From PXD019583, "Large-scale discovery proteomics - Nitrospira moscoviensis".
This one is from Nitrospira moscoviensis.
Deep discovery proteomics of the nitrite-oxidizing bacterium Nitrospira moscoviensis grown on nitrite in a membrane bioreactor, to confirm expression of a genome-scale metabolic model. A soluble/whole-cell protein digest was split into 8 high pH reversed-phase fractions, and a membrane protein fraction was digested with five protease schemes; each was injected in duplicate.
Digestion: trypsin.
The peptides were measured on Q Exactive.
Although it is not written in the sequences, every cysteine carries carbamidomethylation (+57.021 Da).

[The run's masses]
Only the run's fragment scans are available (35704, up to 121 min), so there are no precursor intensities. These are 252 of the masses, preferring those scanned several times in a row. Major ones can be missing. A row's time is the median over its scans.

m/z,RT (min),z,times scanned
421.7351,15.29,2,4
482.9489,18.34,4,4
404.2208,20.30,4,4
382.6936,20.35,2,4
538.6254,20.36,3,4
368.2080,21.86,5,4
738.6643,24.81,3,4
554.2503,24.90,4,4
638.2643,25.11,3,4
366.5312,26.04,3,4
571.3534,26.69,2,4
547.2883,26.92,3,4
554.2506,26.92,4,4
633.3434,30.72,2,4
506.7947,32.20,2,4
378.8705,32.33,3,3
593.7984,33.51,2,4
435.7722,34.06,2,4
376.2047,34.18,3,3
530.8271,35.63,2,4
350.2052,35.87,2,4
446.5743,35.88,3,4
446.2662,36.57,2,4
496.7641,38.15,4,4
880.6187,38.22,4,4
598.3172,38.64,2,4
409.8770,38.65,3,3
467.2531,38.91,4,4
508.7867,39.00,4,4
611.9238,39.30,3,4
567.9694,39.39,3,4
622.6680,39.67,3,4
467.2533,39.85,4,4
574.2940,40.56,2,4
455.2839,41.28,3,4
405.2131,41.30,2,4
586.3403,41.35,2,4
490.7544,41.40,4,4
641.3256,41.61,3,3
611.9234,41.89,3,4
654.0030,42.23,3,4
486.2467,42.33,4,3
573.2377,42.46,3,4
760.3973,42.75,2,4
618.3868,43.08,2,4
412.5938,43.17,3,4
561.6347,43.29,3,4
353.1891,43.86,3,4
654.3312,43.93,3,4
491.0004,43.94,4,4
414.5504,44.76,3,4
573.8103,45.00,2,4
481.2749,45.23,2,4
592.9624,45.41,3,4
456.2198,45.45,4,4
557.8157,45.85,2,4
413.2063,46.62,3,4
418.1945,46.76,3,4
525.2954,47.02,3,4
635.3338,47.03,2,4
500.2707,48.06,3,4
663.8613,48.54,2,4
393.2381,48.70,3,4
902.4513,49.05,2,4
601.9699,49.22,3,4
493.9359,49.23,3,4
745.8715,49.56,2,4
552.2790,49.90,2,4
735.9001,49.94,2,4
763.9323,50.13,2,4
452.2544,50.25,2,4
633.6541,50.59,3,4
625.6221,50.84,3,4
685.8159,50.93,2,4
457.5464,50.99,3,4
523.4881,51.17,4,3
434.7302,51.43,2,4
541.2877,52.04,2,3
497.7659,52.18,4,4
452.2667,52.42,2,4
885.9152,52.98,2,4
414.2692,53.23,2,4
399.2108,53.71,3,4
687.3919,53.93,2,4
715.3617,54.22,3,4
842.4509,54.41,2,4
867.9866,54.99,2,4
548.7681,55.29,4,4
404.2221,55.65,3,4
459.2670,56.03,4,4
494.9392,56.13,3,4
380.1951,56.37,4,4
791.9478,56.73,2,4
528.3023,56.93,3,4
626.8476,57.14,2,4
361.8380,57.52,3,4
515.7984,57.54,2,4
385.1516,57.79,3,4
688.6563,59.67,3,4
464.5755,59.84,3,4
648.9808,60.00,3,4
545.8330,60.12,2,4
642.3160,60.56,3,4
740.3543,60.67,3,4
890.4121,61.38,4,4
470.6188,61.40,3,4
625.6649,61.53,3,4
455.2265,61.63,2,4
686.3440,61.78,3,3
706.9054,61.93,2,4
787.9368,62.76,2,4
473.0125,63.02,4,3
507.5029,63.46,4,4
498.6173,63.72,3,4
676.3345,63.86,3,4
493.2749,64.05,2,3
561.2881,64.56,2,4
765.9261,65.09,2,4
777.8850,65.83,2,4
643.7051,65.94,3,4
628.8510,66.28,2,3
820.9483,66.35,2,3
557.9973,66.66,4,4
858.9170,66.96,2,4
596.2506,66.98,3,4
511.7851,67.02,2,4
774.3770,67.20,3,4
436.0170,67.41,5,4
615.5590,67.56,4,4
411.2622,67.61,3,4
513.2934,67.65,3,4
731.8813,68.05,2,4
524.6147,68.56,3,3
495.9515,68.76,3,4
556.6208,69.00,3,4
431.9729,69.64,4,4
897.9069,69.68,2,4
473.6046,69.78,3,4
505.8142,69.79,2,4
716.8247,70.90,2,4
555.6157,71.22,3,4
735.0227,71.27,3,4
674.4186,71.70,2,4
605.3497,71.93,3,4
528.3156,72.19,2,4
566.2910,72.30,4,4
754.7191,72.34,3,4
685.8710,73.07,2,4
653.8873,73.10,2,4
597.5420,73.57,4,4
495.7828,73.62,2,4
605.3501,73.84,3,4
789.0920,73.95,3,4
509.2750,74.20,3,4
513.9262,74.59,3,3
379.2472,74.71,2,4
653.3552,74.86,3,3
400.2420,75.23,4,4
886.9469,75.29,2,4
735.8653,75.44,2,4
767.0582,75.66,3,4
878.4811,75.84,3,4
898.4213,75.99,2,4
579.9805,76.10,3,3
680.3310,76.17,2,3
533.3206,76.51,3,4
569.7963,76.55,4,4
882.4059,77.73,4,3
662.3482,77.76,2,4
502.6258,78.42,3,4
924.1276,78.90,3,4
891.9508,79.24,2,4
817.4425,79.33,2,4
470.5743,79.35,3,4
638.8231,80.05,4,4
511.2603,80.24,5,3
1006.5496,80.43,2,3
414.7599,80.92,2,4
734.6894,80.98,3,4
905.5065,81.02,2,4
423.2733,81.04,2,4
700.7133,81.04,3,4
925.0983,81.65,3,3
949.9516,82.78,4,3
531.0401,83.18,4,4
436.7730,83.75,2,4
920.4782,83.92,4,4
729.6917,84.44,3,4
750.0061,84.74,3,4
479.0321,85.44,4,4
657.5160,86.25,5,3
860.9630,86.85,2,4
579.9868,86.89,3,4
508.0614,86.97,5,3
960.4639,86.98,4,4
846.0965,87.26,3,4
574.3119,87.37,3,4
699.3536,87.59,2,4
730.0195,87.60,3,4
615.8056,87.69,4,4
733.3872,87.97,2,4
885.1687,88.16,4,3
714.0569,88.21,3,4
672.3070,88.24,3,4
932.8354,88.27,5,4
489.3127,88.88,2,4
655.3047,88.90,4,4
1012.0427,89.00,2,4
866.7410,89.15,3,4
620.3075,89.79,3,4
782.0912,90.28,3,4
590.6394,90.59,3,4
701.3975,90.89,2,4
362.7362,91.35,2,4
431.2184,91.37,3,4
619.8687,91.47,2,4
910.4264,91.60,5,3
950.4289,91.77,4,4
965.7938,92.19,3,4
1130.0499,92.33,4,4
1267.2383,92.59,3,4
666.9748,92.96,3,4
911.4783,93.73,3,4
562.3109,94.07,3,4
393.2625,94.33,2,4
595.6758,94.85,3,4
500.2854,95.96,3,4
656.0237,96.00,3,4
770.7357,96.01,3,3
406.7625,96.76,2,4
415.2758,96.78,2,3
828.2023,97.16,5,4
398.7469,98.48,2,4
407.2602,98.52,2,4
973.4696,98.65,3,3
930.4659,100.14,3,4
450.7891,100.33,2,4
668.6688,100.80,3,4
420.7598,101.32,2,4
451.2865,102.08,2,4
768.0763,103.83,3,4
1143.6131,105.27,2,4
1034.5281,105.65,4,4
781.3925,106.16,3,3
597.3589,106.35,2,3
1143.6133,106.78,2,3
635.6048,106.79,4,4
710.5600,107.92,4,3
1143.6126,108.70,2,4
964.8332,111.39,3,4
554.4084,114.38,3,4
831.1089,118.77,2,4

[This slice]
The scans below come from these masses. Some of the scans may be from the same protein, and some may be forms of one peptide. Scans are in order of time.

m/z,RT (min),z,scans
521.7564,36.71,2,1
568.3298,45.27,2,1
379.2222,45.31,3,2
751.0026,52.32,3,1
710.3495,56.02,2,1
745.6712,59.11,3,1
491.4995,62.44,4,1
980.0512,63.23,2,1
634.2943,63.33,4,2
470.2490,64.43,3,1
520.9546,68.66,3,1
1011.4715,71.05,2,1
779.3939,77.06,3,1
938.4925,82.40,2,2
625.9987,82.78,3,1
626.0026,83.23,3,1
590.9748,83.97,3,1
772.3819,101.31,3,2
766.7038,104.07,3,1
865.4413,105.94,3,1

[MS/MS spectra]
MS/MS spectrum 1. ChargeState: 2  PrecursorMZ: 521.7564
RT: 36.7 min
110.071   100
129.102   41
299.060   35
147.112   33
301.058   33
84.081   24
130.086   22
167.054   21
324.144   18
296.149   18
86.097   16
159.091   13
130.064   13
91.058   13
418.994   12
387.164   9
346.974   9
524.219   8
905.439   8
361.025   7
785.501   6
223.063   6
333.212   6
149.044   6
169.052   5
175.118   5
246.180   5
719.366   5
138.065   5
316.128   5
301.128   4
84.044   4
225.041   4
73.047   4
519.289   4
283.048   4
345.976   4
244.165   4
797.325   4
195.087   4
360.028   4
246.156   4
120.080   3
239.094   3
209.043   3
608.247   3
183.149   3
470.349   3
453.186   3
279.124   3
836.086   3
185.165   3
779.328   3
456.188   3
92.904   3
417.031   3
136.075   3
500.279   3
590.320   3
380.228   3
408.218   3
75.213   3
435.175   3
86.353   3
Peptide: HWEAWSVK [almost certain]
Ion assignments: 84.04 -> imm. E-H2O, 84.08 -> imm. K-NH3, 110.07 -> imm. H, 129.10 -> y1-H2O, 130.09 -> y1-NH3, 147.11 -> y1, 159.09 -> imm. W, 246.18 -> y2, 296.15 -> a2, 316.13 -> internal WE, 324.14 -> b2, 333.21 -> y3, 387.16 -> internal WEA, 435.18 -> b3-H2O, 453.19 -> b3, 519.29 -> y4, 524.22 -> b4, 590.32 -> y5, 719.37 -> y6, 779.33 -> b6-H2O, 797.33 -> b6, 905.44 -> y7

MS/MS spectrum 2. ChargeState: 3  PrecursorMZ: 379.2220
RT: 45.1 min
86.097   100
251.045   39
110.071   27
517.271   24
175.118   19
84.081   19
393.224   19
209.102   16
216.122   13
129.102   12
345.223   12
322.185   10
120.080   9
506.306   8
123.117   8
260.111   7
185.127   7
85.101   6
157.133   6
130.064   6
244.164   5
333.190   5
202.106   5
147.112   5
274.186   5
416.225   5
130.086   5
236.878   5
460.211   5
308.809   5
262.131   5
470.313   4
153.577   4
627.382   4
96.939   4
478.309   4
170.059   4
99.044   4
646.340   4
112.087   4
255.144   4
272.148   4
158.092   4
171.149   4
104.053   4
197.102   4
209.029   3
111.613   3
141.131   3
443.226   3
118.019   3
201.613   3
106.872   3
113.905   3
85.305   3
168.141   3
Peptide: HALALLGDAVR [almost certain]
Ion assignments: 86.10 -> imm. L/I, 110.07 -> imm. H, 112.09 -> imm. R-NH3, 157.13 -> internal AL-CO, 158.09 -> y1-NH3, 175.12 -> y1, 185.13 -> internal AL, 209.10 -> b2, 274.19 -> y2, 322.19 -> b3, 345.22 -> y3, 393.22 -> b4, 443.23 -> y4-NH3, 478.31 -> a5, 506.31 -> b5, 517.27 -> y5

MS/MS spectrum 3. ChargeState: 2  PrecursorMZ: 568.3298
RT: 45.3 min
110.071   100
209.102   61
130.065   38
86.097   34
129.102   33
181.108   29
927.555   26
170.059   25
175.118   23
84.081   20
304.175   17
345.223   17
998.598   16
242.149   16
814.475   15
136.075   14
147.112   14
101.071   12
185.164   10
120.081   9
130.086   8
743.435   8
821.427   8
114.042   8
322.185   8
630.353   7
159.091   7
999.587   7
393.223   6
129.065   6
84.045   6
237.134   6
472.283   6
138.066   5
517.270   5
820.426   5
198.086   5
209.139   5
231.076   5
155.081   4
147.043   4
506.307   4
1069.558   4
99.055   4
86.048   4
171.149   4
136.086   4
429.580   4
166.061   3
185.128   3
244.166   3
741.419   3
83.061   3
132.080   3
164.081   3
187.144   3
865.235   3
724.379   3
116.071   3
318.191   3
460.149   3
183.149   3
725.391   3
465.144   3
Same neutral mass as scan 2, in a different charge state and at about the same time. Recurring here: scan 2's b2, b3, b4, b5, y1, y3 and y5.
Peptide: HALALLGDAVR [almost certain]
Ion assignments: 86.10 -> imm. L/I, 110.07 -> imm. H, 175.12 -> y1, 181.11 -> a2, 185.13 -> internal AL, 209.10 -> b2, 304.18 -> b3-H2O, 322.19 -> b3, 345.22 -> y3, 393.22 -> b4, 506.31 -> b5, 517.27 -> y5, 630.35 -> y6, 743.44 -> y7, 814.48 -> y8, 927.56 -> y9, 998.60 -> y10

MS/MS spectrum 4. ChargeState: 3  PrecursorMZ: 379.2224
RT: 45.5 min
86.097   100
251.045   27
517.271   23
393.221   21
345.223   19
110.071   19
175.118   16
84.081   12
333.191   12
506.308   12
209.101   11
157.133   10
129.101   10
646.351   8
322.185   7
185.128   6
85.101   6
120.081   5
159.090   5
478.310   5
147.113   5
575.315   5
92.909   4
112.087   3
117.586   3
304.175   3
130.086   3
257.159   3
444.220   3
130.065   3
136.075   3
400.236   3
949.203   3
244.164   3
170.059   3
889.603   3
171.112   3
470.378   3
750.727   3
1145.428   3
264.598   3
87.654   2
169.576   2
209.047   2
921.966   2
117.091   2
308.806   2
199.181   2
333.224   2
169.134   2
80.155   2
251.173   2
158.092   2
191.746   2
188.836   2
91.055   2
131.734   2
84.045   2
Same neutral mass as scan 3, at another charge and at about the same time. Recurring here: that scan's b2, b3, b4, b5, y1, y3 and y5.
Peptide: HALALLGDAVR [almost certain]
Ion assignments: 86.10 -> imm. L/I, 110.07 -> imm. H, 112.09 -> imm. R-NH3, 157.13 -> internal AL-CO, 158.09 -> y1-NH3, 171.11 -> internal LG, 175.12 -> y1, 185.13 -> internal AL, 209.10 -> b2, 257.16 -> y2-NH3, 304.18 -> b3-H2O, 322.19 -> b3, 345.22 -> y3, 393.22 -> b4, 478.31 -> a5, 506.31 -> b5, 517.27 -> y5

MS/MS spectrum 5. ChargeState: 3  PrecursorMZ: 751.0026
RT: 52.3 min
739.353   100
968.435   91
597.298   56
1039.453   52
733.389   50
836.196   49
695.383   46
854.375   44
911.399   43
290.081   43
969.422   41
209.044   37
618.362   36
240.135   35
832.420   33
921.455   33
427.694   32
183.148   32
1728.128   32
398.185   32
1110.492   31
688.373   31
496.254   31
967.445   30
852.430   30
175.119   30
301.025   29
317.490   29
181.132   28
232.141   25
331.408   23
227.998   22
Peptide: M(+15.99)HLVNQICEAAGGPCTYTGR [almost certain]
Ion assignments: 175.12 -> y1, 232.14 -> y2, 290.08 -> internal CE, 398.19 -> b3, 427.69 -> y7^2, 496.25 -> y4, 597.30 -> y5, 739.35 -> b6, 852.43 -> b7, 854.38 -> y7, 911.40 -> y8, 968.44 -> y9, 1039.45 -> y10, 1110.49 -> y11

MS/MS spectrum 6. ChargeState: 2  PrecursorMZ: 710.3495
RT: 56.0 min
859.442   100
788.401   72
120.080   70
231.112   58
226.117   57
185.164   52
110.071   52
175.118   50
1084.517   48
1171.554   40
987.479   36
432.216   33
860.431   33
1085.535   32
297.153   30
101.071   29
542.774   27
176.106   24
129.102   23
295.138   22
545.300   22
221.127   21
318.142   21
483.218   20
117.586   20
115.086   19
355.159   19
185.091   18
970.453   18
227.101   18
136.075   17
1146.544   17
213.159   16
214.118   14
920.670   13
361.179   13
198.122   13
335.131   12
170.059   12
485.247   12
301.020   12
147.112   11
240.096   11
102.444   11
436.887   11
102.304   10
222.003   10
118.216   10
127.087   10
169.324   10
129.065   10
Peptide: FTSPQAGWIAGER [almost certain]
Ion assignments: 101.07 -> imm. Q, 120.08 -> imm. F, 175.12 -> y1, 221.13 -> a2, 231.11 -> b2-H2O, 297.15 -> internal PQA, 318.14 -> b3-H2O, 361.18 -> y3, 432.22 -> y4, 485.25 -> y9-H2O^2, 542.77 -> y10^2, 545.30 -> y5, 788.40 -> y7, 859.44 -> y8, 987.48 -> y9

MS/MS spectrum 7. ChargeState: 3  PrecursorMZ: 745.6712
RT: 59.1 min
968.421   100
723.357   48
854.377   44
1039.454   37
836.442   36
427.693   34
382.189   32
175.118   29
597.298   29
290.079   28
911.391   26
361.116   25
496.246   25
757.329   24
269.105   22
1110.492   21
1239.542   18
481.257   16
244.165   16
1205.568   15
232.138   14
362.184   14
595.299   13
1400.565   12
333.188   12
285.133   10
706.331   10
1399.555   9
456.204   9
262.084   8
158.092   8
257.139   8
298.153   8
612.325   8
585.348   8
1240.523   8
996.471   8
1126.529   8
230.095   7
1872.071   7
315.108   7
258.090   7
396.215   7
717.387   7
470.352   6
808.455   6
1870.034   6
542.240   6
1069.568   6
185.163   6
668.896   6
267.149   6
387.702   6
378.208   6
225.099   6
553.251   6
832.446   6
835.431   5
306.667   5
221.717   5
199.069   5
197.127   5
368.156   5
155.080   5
Against scan 5, this peptide measures about 15.99 Da lighter. Recurring here: that scan's y4, y5, y7, y7^2, y8, y9, y10 and y11. Moved by the same mass: that scan's b3 to 382.19, b6 to 723.36, b7 to 836.44.
Peptide: MHLVNQICEAAGGPCTYTGR [almost certain]
Ion assignments: 155.08 -> internal GP, 158.09 -> y1-NH3, 175.12 -> y1, 230.10 -> internal PC-CO, 232.14 -> y2, 258.09 -> internal PC, 262.08 -> internal CT, 269.11 -> b2, 290.08 -> internal CE, 298.15 -> b5^2, 315.11 -> internal GPC, 333.19 -> y3, 361.12 -> internal CEA, 362.18 -> b6^2, 382.19 -> b3, 427.69 -> y7^2, 456.20 -> y8^2, 481.26 -> b4, 496.25 -> y4, 595.30 -> b5, 597.30 -> y5, 706.33 -> b6-NH3, 723.36 -> b6, 757.33 -> y6, 836.44 -> b7, 854.38 -> y7, 911.39 -> y8, 968.42 -> y9, 996.47 -> b8, 1039.45 -> y10, 1110.49 -> y11, 1239.54 -> y12, 1399.56 -> y13, 1400.57 -> y13 13C

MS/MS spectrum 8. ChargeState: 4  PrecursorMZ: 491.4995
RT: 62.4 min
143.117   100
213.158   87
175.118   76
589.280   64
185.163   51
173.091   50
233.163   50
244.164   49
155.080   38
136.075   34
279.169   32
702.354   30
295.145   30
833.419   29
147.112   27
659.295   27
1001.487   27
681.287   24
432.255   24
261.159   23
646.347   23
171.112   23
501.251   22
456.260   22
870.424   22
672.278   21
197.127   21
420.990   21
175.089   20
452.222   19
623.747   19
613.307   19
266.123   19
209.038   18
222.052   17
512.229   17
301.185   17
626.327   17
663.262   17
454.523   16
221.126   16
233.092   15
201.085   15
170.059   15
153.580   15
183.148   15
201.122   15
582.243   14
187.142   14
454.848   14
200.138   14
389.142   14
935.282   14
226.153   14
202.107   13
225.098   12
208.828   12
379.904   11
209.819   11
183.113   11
Peptide: LFTDRDLTPAMLHNYR [highly likely]
Ion assignments: 136.08 -> imm. Y, 175.12 -> y1, 233.16 -> a2, 261.16 -> b2, 295.15 -> y4^2, 452.22 -> y3, 501.25 -> y8^2, 589.28 -> y4, 1001.49 -> y8
Apparently also in the isolation window: HSGVMFVADVAVSR (3+), giving 225.10 -> b2, 432.26 -> y4, 512.23 -> b5, 646.35 -> y6, 659.30 -> b6

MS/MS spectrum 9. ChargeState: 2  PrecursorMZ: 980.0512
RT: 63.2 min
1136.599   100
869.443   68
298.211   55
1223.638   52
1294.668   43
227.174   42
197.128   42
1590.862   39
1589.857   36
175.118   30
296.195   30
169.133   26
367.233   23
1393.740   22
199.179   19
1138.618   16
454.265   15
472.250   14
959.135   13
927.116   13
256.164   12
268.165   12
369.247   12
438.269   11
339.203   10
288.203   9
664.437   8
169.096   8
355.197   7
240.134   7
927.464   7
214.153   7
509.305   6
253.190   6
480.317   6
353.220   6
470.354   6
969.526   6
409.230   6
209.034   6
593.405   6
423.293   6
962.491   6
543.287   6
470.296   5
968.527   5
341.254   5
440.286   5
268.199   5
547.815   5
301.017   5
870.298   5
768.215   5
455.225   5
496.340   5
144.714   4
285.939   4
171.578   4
Peptide: LLAAPVVASPAVPAASAPAER at M+1 [almost certain]
Ion assignments: 169.10 -> internal AP, 169.13 -> internal PV-CO, 175.12 -> y1, 197.13 -> internal PV, 199.18 -> a2, 227.17 -> b2, 240.13 -> internal AAP, 256.16 -> internal LAA, 268.17 -> internal APV, 296.20 -> internal PVV, 298.21 -> b3, 339.20 -> internal AAPV, 341.25 -> a4, 355.20 -> internal VASP, 367.23 -> internal APVV, 369.25 -> b4, 454.27 -> internal PVVAS, 455.23 -> y4-NH3, 472.25 -> y4, 543.29 -> y5, 664.44 -> b7, 869.44 -> y9, 1136.60 -> y12, 1223.64 -> y13, 1294.67 -> y14, 1393.74 -> y15, 1589.86 -> y17, 1590.86 -> y17 13C

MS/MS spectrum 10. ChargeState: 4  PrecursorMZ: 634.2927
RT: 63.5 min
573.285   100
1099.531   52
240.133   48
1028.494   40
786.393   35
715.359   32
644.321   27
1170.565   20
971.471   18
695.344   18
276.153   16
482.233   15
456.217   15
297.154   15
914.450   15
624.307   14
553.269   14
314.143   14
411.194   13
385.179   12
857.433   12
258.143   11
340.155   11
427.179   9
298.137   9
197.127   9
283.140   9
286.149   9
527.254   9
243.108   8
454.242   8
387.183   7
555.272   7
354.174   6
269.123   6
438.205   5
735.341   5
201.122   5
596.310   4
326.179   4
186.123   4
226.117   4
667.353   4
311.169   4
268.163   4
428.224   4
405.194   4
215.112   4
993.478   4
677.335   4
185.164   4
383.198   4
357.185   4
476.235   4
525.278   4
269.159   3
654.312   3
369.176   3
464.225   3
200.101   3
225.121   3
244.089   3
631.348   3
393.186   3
Peptide: GQAAQLAYCGDKNYDIAADAYQK [about even]
Ion assignments: 258.14 -> y2-NH3, 428.22 -> a5, 438.21 -> b5-H2O, 456.22 -> b5, 624.31 -> y5, 677.34 -> y6-H2O, 695.34 -> y6, 786.39 -> b8-NH3

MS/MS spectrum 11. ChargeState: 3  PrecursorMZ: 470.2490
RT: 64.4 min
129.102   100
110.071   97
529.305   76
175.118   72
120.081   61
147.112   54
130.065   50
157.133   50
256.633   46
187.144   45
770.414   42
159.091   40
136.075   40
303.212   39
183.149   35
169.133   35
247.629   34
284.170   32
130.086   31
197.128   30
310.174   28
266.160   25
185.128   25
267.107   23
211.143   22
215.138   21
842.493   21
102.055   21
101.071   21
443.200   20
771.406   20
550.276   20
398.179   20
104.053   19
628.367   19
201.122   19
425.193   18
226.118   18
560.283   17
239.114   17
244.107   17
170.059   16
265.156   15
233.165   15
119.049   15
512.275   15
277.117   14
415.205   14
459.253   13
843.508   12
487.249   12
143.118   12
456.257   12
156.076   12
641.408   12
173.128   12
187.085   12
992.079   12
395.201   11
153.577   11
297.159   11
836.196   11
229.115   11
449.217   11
Peptide: QAGWPVPLFEHK [highly likely]
Ion assignments: 101.07 -> a1, 102.06 -> imm. E, 110.07 -> imm. H, 120.08 -> imm. F, 129.10 -> y1-H2O, 130.09 -> y1-NH3, 147.11 -> y1, 159.09 -> imm. W, 239.11 -> b3-H2O, 266.16 -> y2-H2O, 284.17 -> y2, 395.20 -> y3-H2O, 415.21 -> a4, 425.19 -> b4-H2O, 443.20 -> b4, 487.25 -> internal PLFE, 560.28 -> y4, 770.41 -> y6

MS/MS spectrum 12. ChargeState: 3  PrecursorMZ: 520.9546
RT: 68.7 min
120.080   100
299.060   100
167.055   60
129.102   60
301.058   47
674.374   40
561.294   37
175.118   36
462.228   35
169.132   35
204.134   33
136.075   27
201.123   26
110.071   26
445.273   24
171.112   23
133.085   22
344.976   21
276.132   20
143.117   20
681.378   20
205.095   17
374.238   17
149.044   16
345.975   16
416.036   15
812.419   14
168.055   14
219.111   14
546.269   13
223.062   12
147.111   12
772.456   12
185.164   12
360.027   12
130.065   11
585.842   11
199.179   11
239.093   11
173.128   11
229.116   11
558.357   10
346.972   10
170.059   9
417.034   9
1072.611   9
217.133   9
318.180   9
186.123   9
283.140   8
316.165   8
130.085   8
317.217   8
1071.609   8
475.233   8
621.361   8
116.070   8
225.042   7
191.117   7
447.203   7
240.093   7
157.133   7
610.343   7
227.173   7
Peptide: no reliable match
A peptide near this m/z would explain some peaks: LGFAVGNKDVLAGLGK (3+), giving 147.11 -> y1, 171.11 -> b2, 204.13 -> y2, 317.22 -> y3, 318.18 -> b3, 374.24 -> y4, 445.27 -> y5, 772.46 -> y8, 1071.61 -> y11

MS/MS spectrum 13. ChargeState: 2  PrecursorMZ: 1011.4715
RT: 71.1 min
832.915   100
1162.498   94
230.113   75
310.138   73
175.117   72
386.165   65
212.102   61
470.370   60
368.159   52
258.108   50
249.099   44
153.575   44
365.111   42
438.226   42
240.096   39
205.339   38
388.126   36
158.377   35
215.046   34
Peptide: unknown

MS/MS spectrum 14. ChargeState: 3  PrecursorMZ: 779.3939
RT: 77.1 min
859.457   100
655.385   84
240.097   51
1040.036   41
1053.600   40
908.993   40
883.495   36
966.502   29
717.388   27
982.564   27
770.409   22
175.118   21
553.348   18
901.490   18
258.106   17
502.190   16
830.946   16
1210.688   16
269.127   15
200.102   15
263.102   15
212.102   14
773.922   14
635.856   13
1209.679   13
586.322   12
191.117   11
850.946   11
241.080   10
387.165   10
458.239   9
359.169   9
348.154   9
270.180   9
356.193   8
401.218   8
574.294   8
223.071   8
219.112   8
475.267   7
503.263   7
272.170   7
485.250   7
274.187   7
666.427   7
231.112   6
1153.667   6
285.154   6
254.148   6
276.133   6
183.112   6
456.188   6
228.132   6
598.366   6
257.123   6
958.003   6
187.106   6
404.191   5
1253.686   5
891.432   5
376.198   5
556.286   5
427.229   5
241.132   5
Peptide: EQFDVGNLYVNRPITGAMVGR [almost certain]
Ion assignments: 175.12 -> y1, 228.13 -> internal NL, 240.10 -> b2-H2O, 241.08 -> b2-NH3, 258.11 -> b2, 263.10 -> internal FD, 276.13 -> internal QF, 285.15 -> internal GNL, 387.17 -> b3-H2O, 502.19 -> b4-H2O, 586.32 -> y11^2, 635.86 -> y12^2, 717.39 -> y13^2, 773.92 -> y14^2, 830.95 -> y15^2, 850.95 -> y16-NH3^2, 859.46 -> y16^2, 901.49 -> y9, 908.99 -> y17^2, 958.00 -> y18-NH3^2, 966.50 -> y18^2, 1040.04 -> y19^2, 1253.69 -> y12-NH3
Apparently also in the isolation window: GAAFGVAVLDGPAGVVR (2+), giving 200.10 -> b3, 274.19 -> y2, 404.19 -> b5, 574.29 -> b7, 598.37 -> y6, 655.39 -> y7, 770.41 -> y8, 883.50 -> y9, 982.56 -> y10, 1053.60 -> y11

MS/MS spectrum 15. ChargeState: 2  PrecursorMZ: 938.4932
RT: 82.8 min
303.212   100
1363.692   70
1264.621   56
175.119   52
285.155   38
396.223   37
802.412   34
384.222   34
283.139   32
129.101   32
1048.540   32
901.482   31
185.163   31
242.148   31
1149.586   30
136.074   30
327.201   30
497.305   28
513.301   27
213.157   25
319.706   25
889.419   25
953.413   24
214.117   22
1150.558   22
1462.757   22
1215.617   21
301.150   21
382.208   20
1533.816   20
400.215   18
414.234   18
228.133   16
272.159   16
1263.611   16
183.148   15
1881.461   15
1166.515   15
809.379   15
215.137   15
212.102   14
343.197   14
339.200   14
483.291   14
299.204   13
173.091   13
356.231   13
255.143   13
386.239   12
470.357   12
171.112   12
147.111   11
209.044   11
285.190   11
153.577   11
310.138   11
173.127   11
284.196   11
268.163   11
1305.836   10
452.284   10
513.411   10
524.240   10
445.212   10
Peptide: GAITAVVDTFVGNVGGDKR [almost certain]
Ion assignments: 175.12 -> y1, 214.12 -> internal VGG, 242.15 -> b3, 272.16 -> internal TAV, 301.15 -> internal GDK, 303.21 -> y2, 343.20 -> b4, 386.24 -> a5, 396.22 -> b5-H2O, 414.23 -> b5, 513.30 -> b6, 802.41 -> y8, 901.48 -> y9, 1048.54 -> y10, 1149.59 -> y11, 1264.62 -> y12, 1363.69 -> y13, 1462.76 -> y14

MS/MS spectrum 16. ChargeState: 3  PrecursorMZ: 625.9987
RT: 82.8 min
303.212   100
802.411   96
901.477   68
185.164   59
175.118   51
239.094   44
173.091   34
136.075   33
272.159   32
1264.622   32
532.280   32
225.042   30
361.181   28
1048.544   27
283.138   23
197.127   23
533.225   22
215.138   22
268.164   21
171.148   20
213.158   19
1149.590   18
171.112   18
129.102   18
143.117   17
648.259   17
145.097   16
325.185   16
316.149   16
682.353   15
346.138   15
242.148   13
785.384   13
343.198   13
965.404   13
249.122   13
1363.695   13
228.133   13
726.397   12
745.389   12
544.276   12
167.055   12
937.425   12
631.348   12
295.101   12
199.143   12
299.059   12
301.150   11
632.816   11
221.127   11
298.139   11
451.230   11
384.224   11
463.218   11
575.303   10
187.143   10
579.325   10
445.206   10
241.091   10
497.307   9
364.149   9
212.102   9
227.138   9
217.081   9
Same neutral mass as scan 15, in a different charge state and at about the same time. Recurring here: scan 15's y1, y2, y8, y9, y10, y11, y12 and y13.
Peptide: GAITAVVDTFVGNVGGDKR [almost certain]
Ion assignments: 143.12 -> internal AV-CO, 145.10 -> internal TA-CO, 171.11 -> internal AV, 171.15 -> internal VV-CO, 173.09 -> internal TA, 175.12 -> y1, 187.14 -> internal IT-CO, 197.13 -> internal IT-H2O, 199.14 -> internal VV, 215.14 -> internal IT, 217.08 -> internal DT, 221.13 -> internal TF-CO, 242.15 -> b3, 249.12 -> internal TF, 272.16 -> internal TAV, 298.14 -> internal VDT-H2O, 301.15 -> internal GDK, 303.21 -> y2, 316.15 -> internal VDT, 325.19 -> b4-H2O, 343.20 -> b4, 346.14 -> internal DTF-H2O, 364.15 -> internal DTF, 463.22 -> internal VDTF, 532.28 -> y5, 575.30 -> y11^2, 631.35 -> y6, 632.82 -> y12^2, 682.35 -> y13^2, 745.39 -> y7, 785.38 -> y8-NH3, 802.41 -> y8, 901.48 -> y9, 1048.54 -> y10, 1149.59 -> y11, 1264.62 -> y12, 1363.70 -> y13

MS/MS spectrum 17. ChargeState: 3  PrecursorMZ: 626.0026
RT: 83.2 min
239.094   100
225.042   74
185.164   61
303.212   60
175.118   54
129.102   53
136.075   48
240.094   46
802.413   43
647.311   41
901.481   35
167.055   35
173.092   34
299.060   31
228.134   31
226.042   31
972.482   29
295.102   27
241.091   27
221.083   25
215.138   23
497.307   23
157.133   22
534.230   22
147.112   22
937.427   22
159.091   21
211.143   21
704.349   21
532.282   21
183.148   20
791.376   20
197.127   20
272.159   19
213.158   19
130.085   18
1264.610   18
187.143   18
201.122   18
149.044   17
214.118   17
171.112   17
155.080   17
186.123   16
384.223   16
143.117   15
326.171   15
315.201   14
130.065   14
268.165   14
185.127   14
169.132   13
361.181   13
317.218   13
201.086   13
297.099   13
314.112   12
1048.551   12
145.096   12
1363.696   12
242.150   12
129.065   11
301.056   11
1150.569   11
The same precursor as scan 16 and at about the same time. Shared peaks include scan 16's y1, y2, y5, y8, y9, y10, y12 and y13.
Peptide: GAITAVVDTFVGNVGGDKR [almost certain]
Ion assignments: 129.07 -> b2, 175.12 -> y1, 242.15 -> b3, 303.21 -> y2, 532.28 -> y5, 802.41 -> y8, 901.48 -> y9, 1048.55 -> y10, 1264.61 -> y12, 1363.70 -> y13

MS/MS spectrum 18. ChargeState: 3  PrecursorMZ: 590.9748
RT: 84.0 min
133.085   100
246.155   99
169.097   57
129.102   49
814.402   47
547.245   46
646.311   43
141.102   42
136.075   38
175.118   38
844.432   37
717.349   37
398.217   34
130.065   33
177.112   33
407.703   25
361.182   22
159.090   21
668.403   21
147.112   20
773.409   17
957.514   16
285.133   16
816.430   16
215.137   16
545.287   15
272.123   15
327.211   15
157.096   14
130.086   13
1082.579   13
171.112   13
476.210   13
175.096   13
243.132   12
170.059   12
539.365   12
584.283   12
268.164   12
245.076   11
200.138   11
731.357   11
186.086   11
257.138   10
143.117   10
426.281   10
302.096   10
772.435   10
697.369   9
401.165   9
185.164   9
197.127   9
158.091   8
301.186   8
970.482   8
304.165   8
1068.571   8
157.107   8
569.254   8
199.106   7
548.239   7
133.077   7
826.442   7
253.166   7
Peptide: LFHFIDALPAVADDAR [almost certain]
Ion assignments: 157.11 -> y1-H2O, 158.09 -> y1-NH3, 175.12 -> y1, 246.16 -> y2, 268.16 -> internal PAV, 302.10 -> internal ADD, 361.18 -> y3, 398.22 -> b3, 401.17 -> internal VADD, 407.70 -> y8^2, 476.21 -> y4, 545.29 -> b4, 547.25 -> y5, 569.25 -> internal PAVADD, 646.31 -> y6, 717.35 -> y7, 814.40 -> y8, 844.43 -> b7, 957.51 -> b8

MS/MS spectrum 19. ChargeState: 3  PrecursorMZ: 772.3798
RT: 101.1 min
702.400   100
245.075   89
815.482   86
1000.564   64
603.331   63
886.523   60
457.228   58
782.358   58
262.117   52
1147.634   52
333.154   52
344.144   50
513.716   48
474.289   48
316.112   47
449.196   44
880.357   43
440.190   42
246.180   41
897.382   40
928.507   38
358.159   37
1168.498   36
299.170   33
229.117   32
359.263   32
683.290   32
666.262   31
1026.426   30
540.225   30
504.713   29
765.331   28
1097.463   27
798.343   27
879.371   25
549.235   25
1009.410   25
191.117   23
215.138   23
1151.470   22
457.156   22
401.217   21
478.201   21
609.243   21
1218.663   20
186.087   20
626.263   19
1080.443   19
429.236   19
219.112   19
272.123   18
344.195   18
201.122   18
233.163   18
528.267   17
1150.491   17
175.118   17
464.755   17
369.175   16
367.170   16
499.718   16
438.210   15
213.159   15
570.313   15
Peptide: QTHAGMGVDEAAFNALVEDLVK [almost certain]
Ion assignments: 186.09 -> internal NA, 191.12 -> internal AF-CO, 201.12 -> internal VE-CO, 213.16 -> internal LV, 219.11 -> internal AF, 229.12 -> internal VE, 245.08 -> internal DE, 246.18 -> y2, 262.12 -> internal FN, 272.12 -> internal GVD, 299.17 -> internal NAL, 316.11 -> internal DEA, 333.15 -> internal AFN, 344.14 -> internal VDE, 358.16 -> internal EDL, 359.26 -> y3, 367.17 -> b3, 438.21 -> b4, 440.19 -> b9-H2O^2, 449.20 -> b9^2, 457.23 -> internal LVED, 474.29 -> y4, 478.20 -> b5-NH3, 504.71 -> b10-H2O^2, 513.72 -> b10^2, 540.23 -> b11-H2O^2, 549.24 -> b11^2, 603.33 -> y5, 609.24 -> b6-NH3, 626.26 -> b6, 666.26 -> b7-NH3, 683.29 -> b7, 702.40 -> y6, 765.33 -> b8-NH3, 782.36 -> b8, 815.48 -> y7, 879.37 -> b9-H2O, 880.36 -> b9-NH3, 886.52 -> y8, 897.38 -> b9, 1000.56 -> y9, 1026.43 -> b10, 1080.44 -> b11-NH3, 1097.46 -> b11, 1147.63 -> y10, 1150.49 -> b12-H2O, 1151.47 -> b12-NH3, 1168.50 -> b12, 1218.66 -> y11

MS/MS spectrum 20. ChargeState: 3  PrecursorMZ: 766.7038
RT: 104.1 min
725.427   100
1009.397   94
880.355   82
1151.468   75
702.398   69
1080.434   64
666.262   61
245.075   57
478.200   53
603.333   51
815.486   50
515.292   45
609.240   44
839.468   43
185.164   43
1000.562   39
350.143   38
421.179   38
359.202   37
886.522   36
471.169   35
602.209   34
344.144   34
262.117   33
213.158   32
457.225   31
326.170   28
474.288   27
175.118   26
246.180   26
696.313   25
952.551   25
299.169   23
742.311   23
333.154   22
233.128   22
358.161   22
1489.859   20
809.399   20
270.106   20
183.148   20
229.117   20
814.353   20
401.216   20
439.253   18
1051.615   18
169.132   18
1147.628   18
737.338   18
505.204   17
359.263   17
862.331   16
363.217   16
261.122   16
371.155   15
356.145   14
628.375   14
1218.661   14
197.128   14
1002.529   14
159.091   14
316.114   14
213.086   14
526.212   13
Relative to scan 19, the neutral mass is about 17.03 Da lighter. The peaks in common include that scan's y4, y5, y6, y7, y8, y9, y10 and y11. Shifted by that mass: scan 19's b3 to 350.14, b4 to 421.18, b6 to 609.24, b7 to 666.26, b9 to 880.36.
Peptide: (-17.03)-QTHAGMGVDEAAFNALVEDLVK [almost certain]
Ion assignments: 185.16 -> internal LV-CO, 213.09 -> b2, 213.16 -> internal LV, 229.12 -> internal VE, 245.08 -> internal DE, 246.18 -> y2, 262.12 -> internal FN, 299.17 -> internal NAL, 316.11 -> internal DEA, 333.15 -> internal AFN, 344.14 -> internal VDE, 350.14 -> b3, 358.16 -> internal EDL, 359.26 -> y3, 421.18 -> b4, 457.23 -> internal LVED, 474.29 -> y4, 478.20 -> b5, 505.20 -> b10^2, 603.33 -> y5, 609.24 -> b6, 666.26 -> b7, 702.40 -> y6, 742.31 -> b15^2, 815.49 -> y7, 880.36 -> b9, 886.52 -> y8, 1000.56 -> y9, 1009.40 -> b10, 1080.43 -> b11, 1147.63 -> y10, 1151.47 -> b12, 1218.66 -> y11

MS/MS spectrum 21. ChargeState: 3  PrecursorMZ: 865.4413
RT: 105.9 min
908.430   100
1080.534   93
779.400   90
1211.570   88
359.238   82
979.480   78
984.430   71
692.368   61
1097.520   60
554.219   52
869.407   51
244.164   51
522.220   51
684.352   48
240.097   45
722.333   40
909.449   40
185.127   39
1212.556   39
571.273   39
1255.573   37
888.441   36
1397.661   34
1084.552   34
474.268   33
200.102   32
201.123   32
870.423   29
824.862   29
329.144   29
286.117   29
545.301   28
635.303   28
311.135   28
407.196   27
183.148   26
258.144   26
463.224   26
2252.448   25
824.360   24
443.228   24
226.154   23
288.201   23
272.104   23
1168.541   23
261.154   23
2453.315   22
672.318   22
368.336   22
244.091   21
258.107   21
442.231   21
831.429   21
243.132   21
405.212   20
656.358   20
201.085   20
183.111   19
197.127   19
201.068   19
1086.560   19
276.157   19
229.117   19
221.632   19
Peptide: LAQEEIFGPVLSVMTAESFADALR [almost certain]
Ion assignments: 183.11 -> internal LS-H2O, 185.13 -> b2, 197.13 -> internal PV, 200.10 -> internal AQ, 201.09 -> internal AE, 201.12 -> internal LS, 240.10 -> internal QE-H2O, 243.13 -> internal EI, 258.11 -> internal QE, 288.20 -> y2, 311.14 -> internal AQE-H2O, 329.14 -> internal AQE, 359.24 -> y3, 442.23 -> b4, 474.27 -> y4, 545.30 -> y5, 571.27 -> b5, 656.36 -> a6, 684.35 -> b6, 692.37 -> y6, 779.40 -> y7, 831.43 -> b7, 870.42 -> b8-H2O, 888.44 -> b8, 908.43 -> y8, 979.48 -> y9, 1080.53 -> y10, 1084.55 -> b10, 1211.57 -> y11, 1397.66 -> y13

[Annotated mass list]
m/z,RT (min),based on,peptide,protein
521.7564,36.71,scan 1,HWEAWSVK,TnsA endonuclease (A0A0K2G6K3)
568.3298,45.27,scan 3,HALALLGDAVR,putA
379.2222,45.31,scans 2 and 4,HALALLGDAVR,putA
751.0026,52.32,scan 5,M(+15.99)HLVNQICEAAGGPCTYTGR,Group 1 truncated hemoglobin (A0A0K2GBU2)
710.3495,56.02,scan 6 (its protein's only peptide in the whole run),FTSPQAGWIAGER,Photosynthesis system II assembly factor Ycf48/Hcf136-like domain-containing protein (A0A0K2GE69) (rests on one peptide)
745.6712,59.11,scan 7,MHLVNQICEAAGGPCTYTGR,Group 1 truncated hemoglobin (A0A0K2GBU2)
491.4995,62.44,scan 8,LFTDRDLTPAMLHNYR,TnsA endonuclease (A0A0K2G6K3)
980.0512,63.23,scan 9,LLAAPVVASPAVPAASAPAER at M+1,putA
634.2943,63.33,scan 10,GQAAQLAYCGDKNYDIAADAYQK (uncertain),"Uncharacterized protein (A0A0K2G711), if the peptide is right"
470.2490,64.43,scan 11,QAGWPVPLFEHK,putA
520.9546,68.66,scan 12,unknown,-
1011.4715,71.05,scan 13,unknown,-
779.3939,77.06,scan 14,EQFDVGNLYVNRPITGAMVGR,putA
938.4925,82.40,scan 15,GAITAVVDTFVGNVGGDKR,Group 1 truncated hemoglobin (A0A0K2GBU2)
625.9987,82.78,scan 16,GAITAVVDTFVGNVGGDKR,Group 1 truncated hemoglobin (A0A0K2GBU2)
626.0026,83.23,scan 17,GAITAVVDTFVGNVGGDKR,Group 1 truncated hemoglobin (A0A0K2GBU2)
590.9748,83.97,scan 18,LFHFIDALPAVADDAR,putA
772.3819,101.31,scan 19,QTHAGMGVDEAAFNALVEDLVK,Group 1 truncated hemoglobin (A0A0K2GBU2)
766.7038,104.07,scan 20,(-17.03)-QTHAGMGVDEAAFNALVEDLVK,Group 1 truncated hemoglobin (A0A0K2GBU2)
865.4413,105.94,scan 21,LAQEEIFGPVLSVMTAESFADALR,putA

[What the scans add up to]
- Scans 1 and 8: 2 peptides of TnsA endonuclease (NITMOv2_0120, A0A0K2G6K3). These scans cover residues 129-136 and 165-180 of its 266 residues.
- Scans 2, 3, 4, 9, 11, 14, 18 and 21: 6 peptides of Bifunctional protein PutA (putA, A0A0K2GCA8). These scans cover residues 69-84, 182-192, 334-345, 461-481, 887-910 and 936-956 of its 999 residues.
- Scans 5, 7, 15, 16, 17, 19 and 20: 3 peptides of Group 1 truncated hemoglobin (NITMOv2_1993, A0A0K2GBU2). These scans cover residues 40-58, 73-92 and 96-117 of its 147 residues.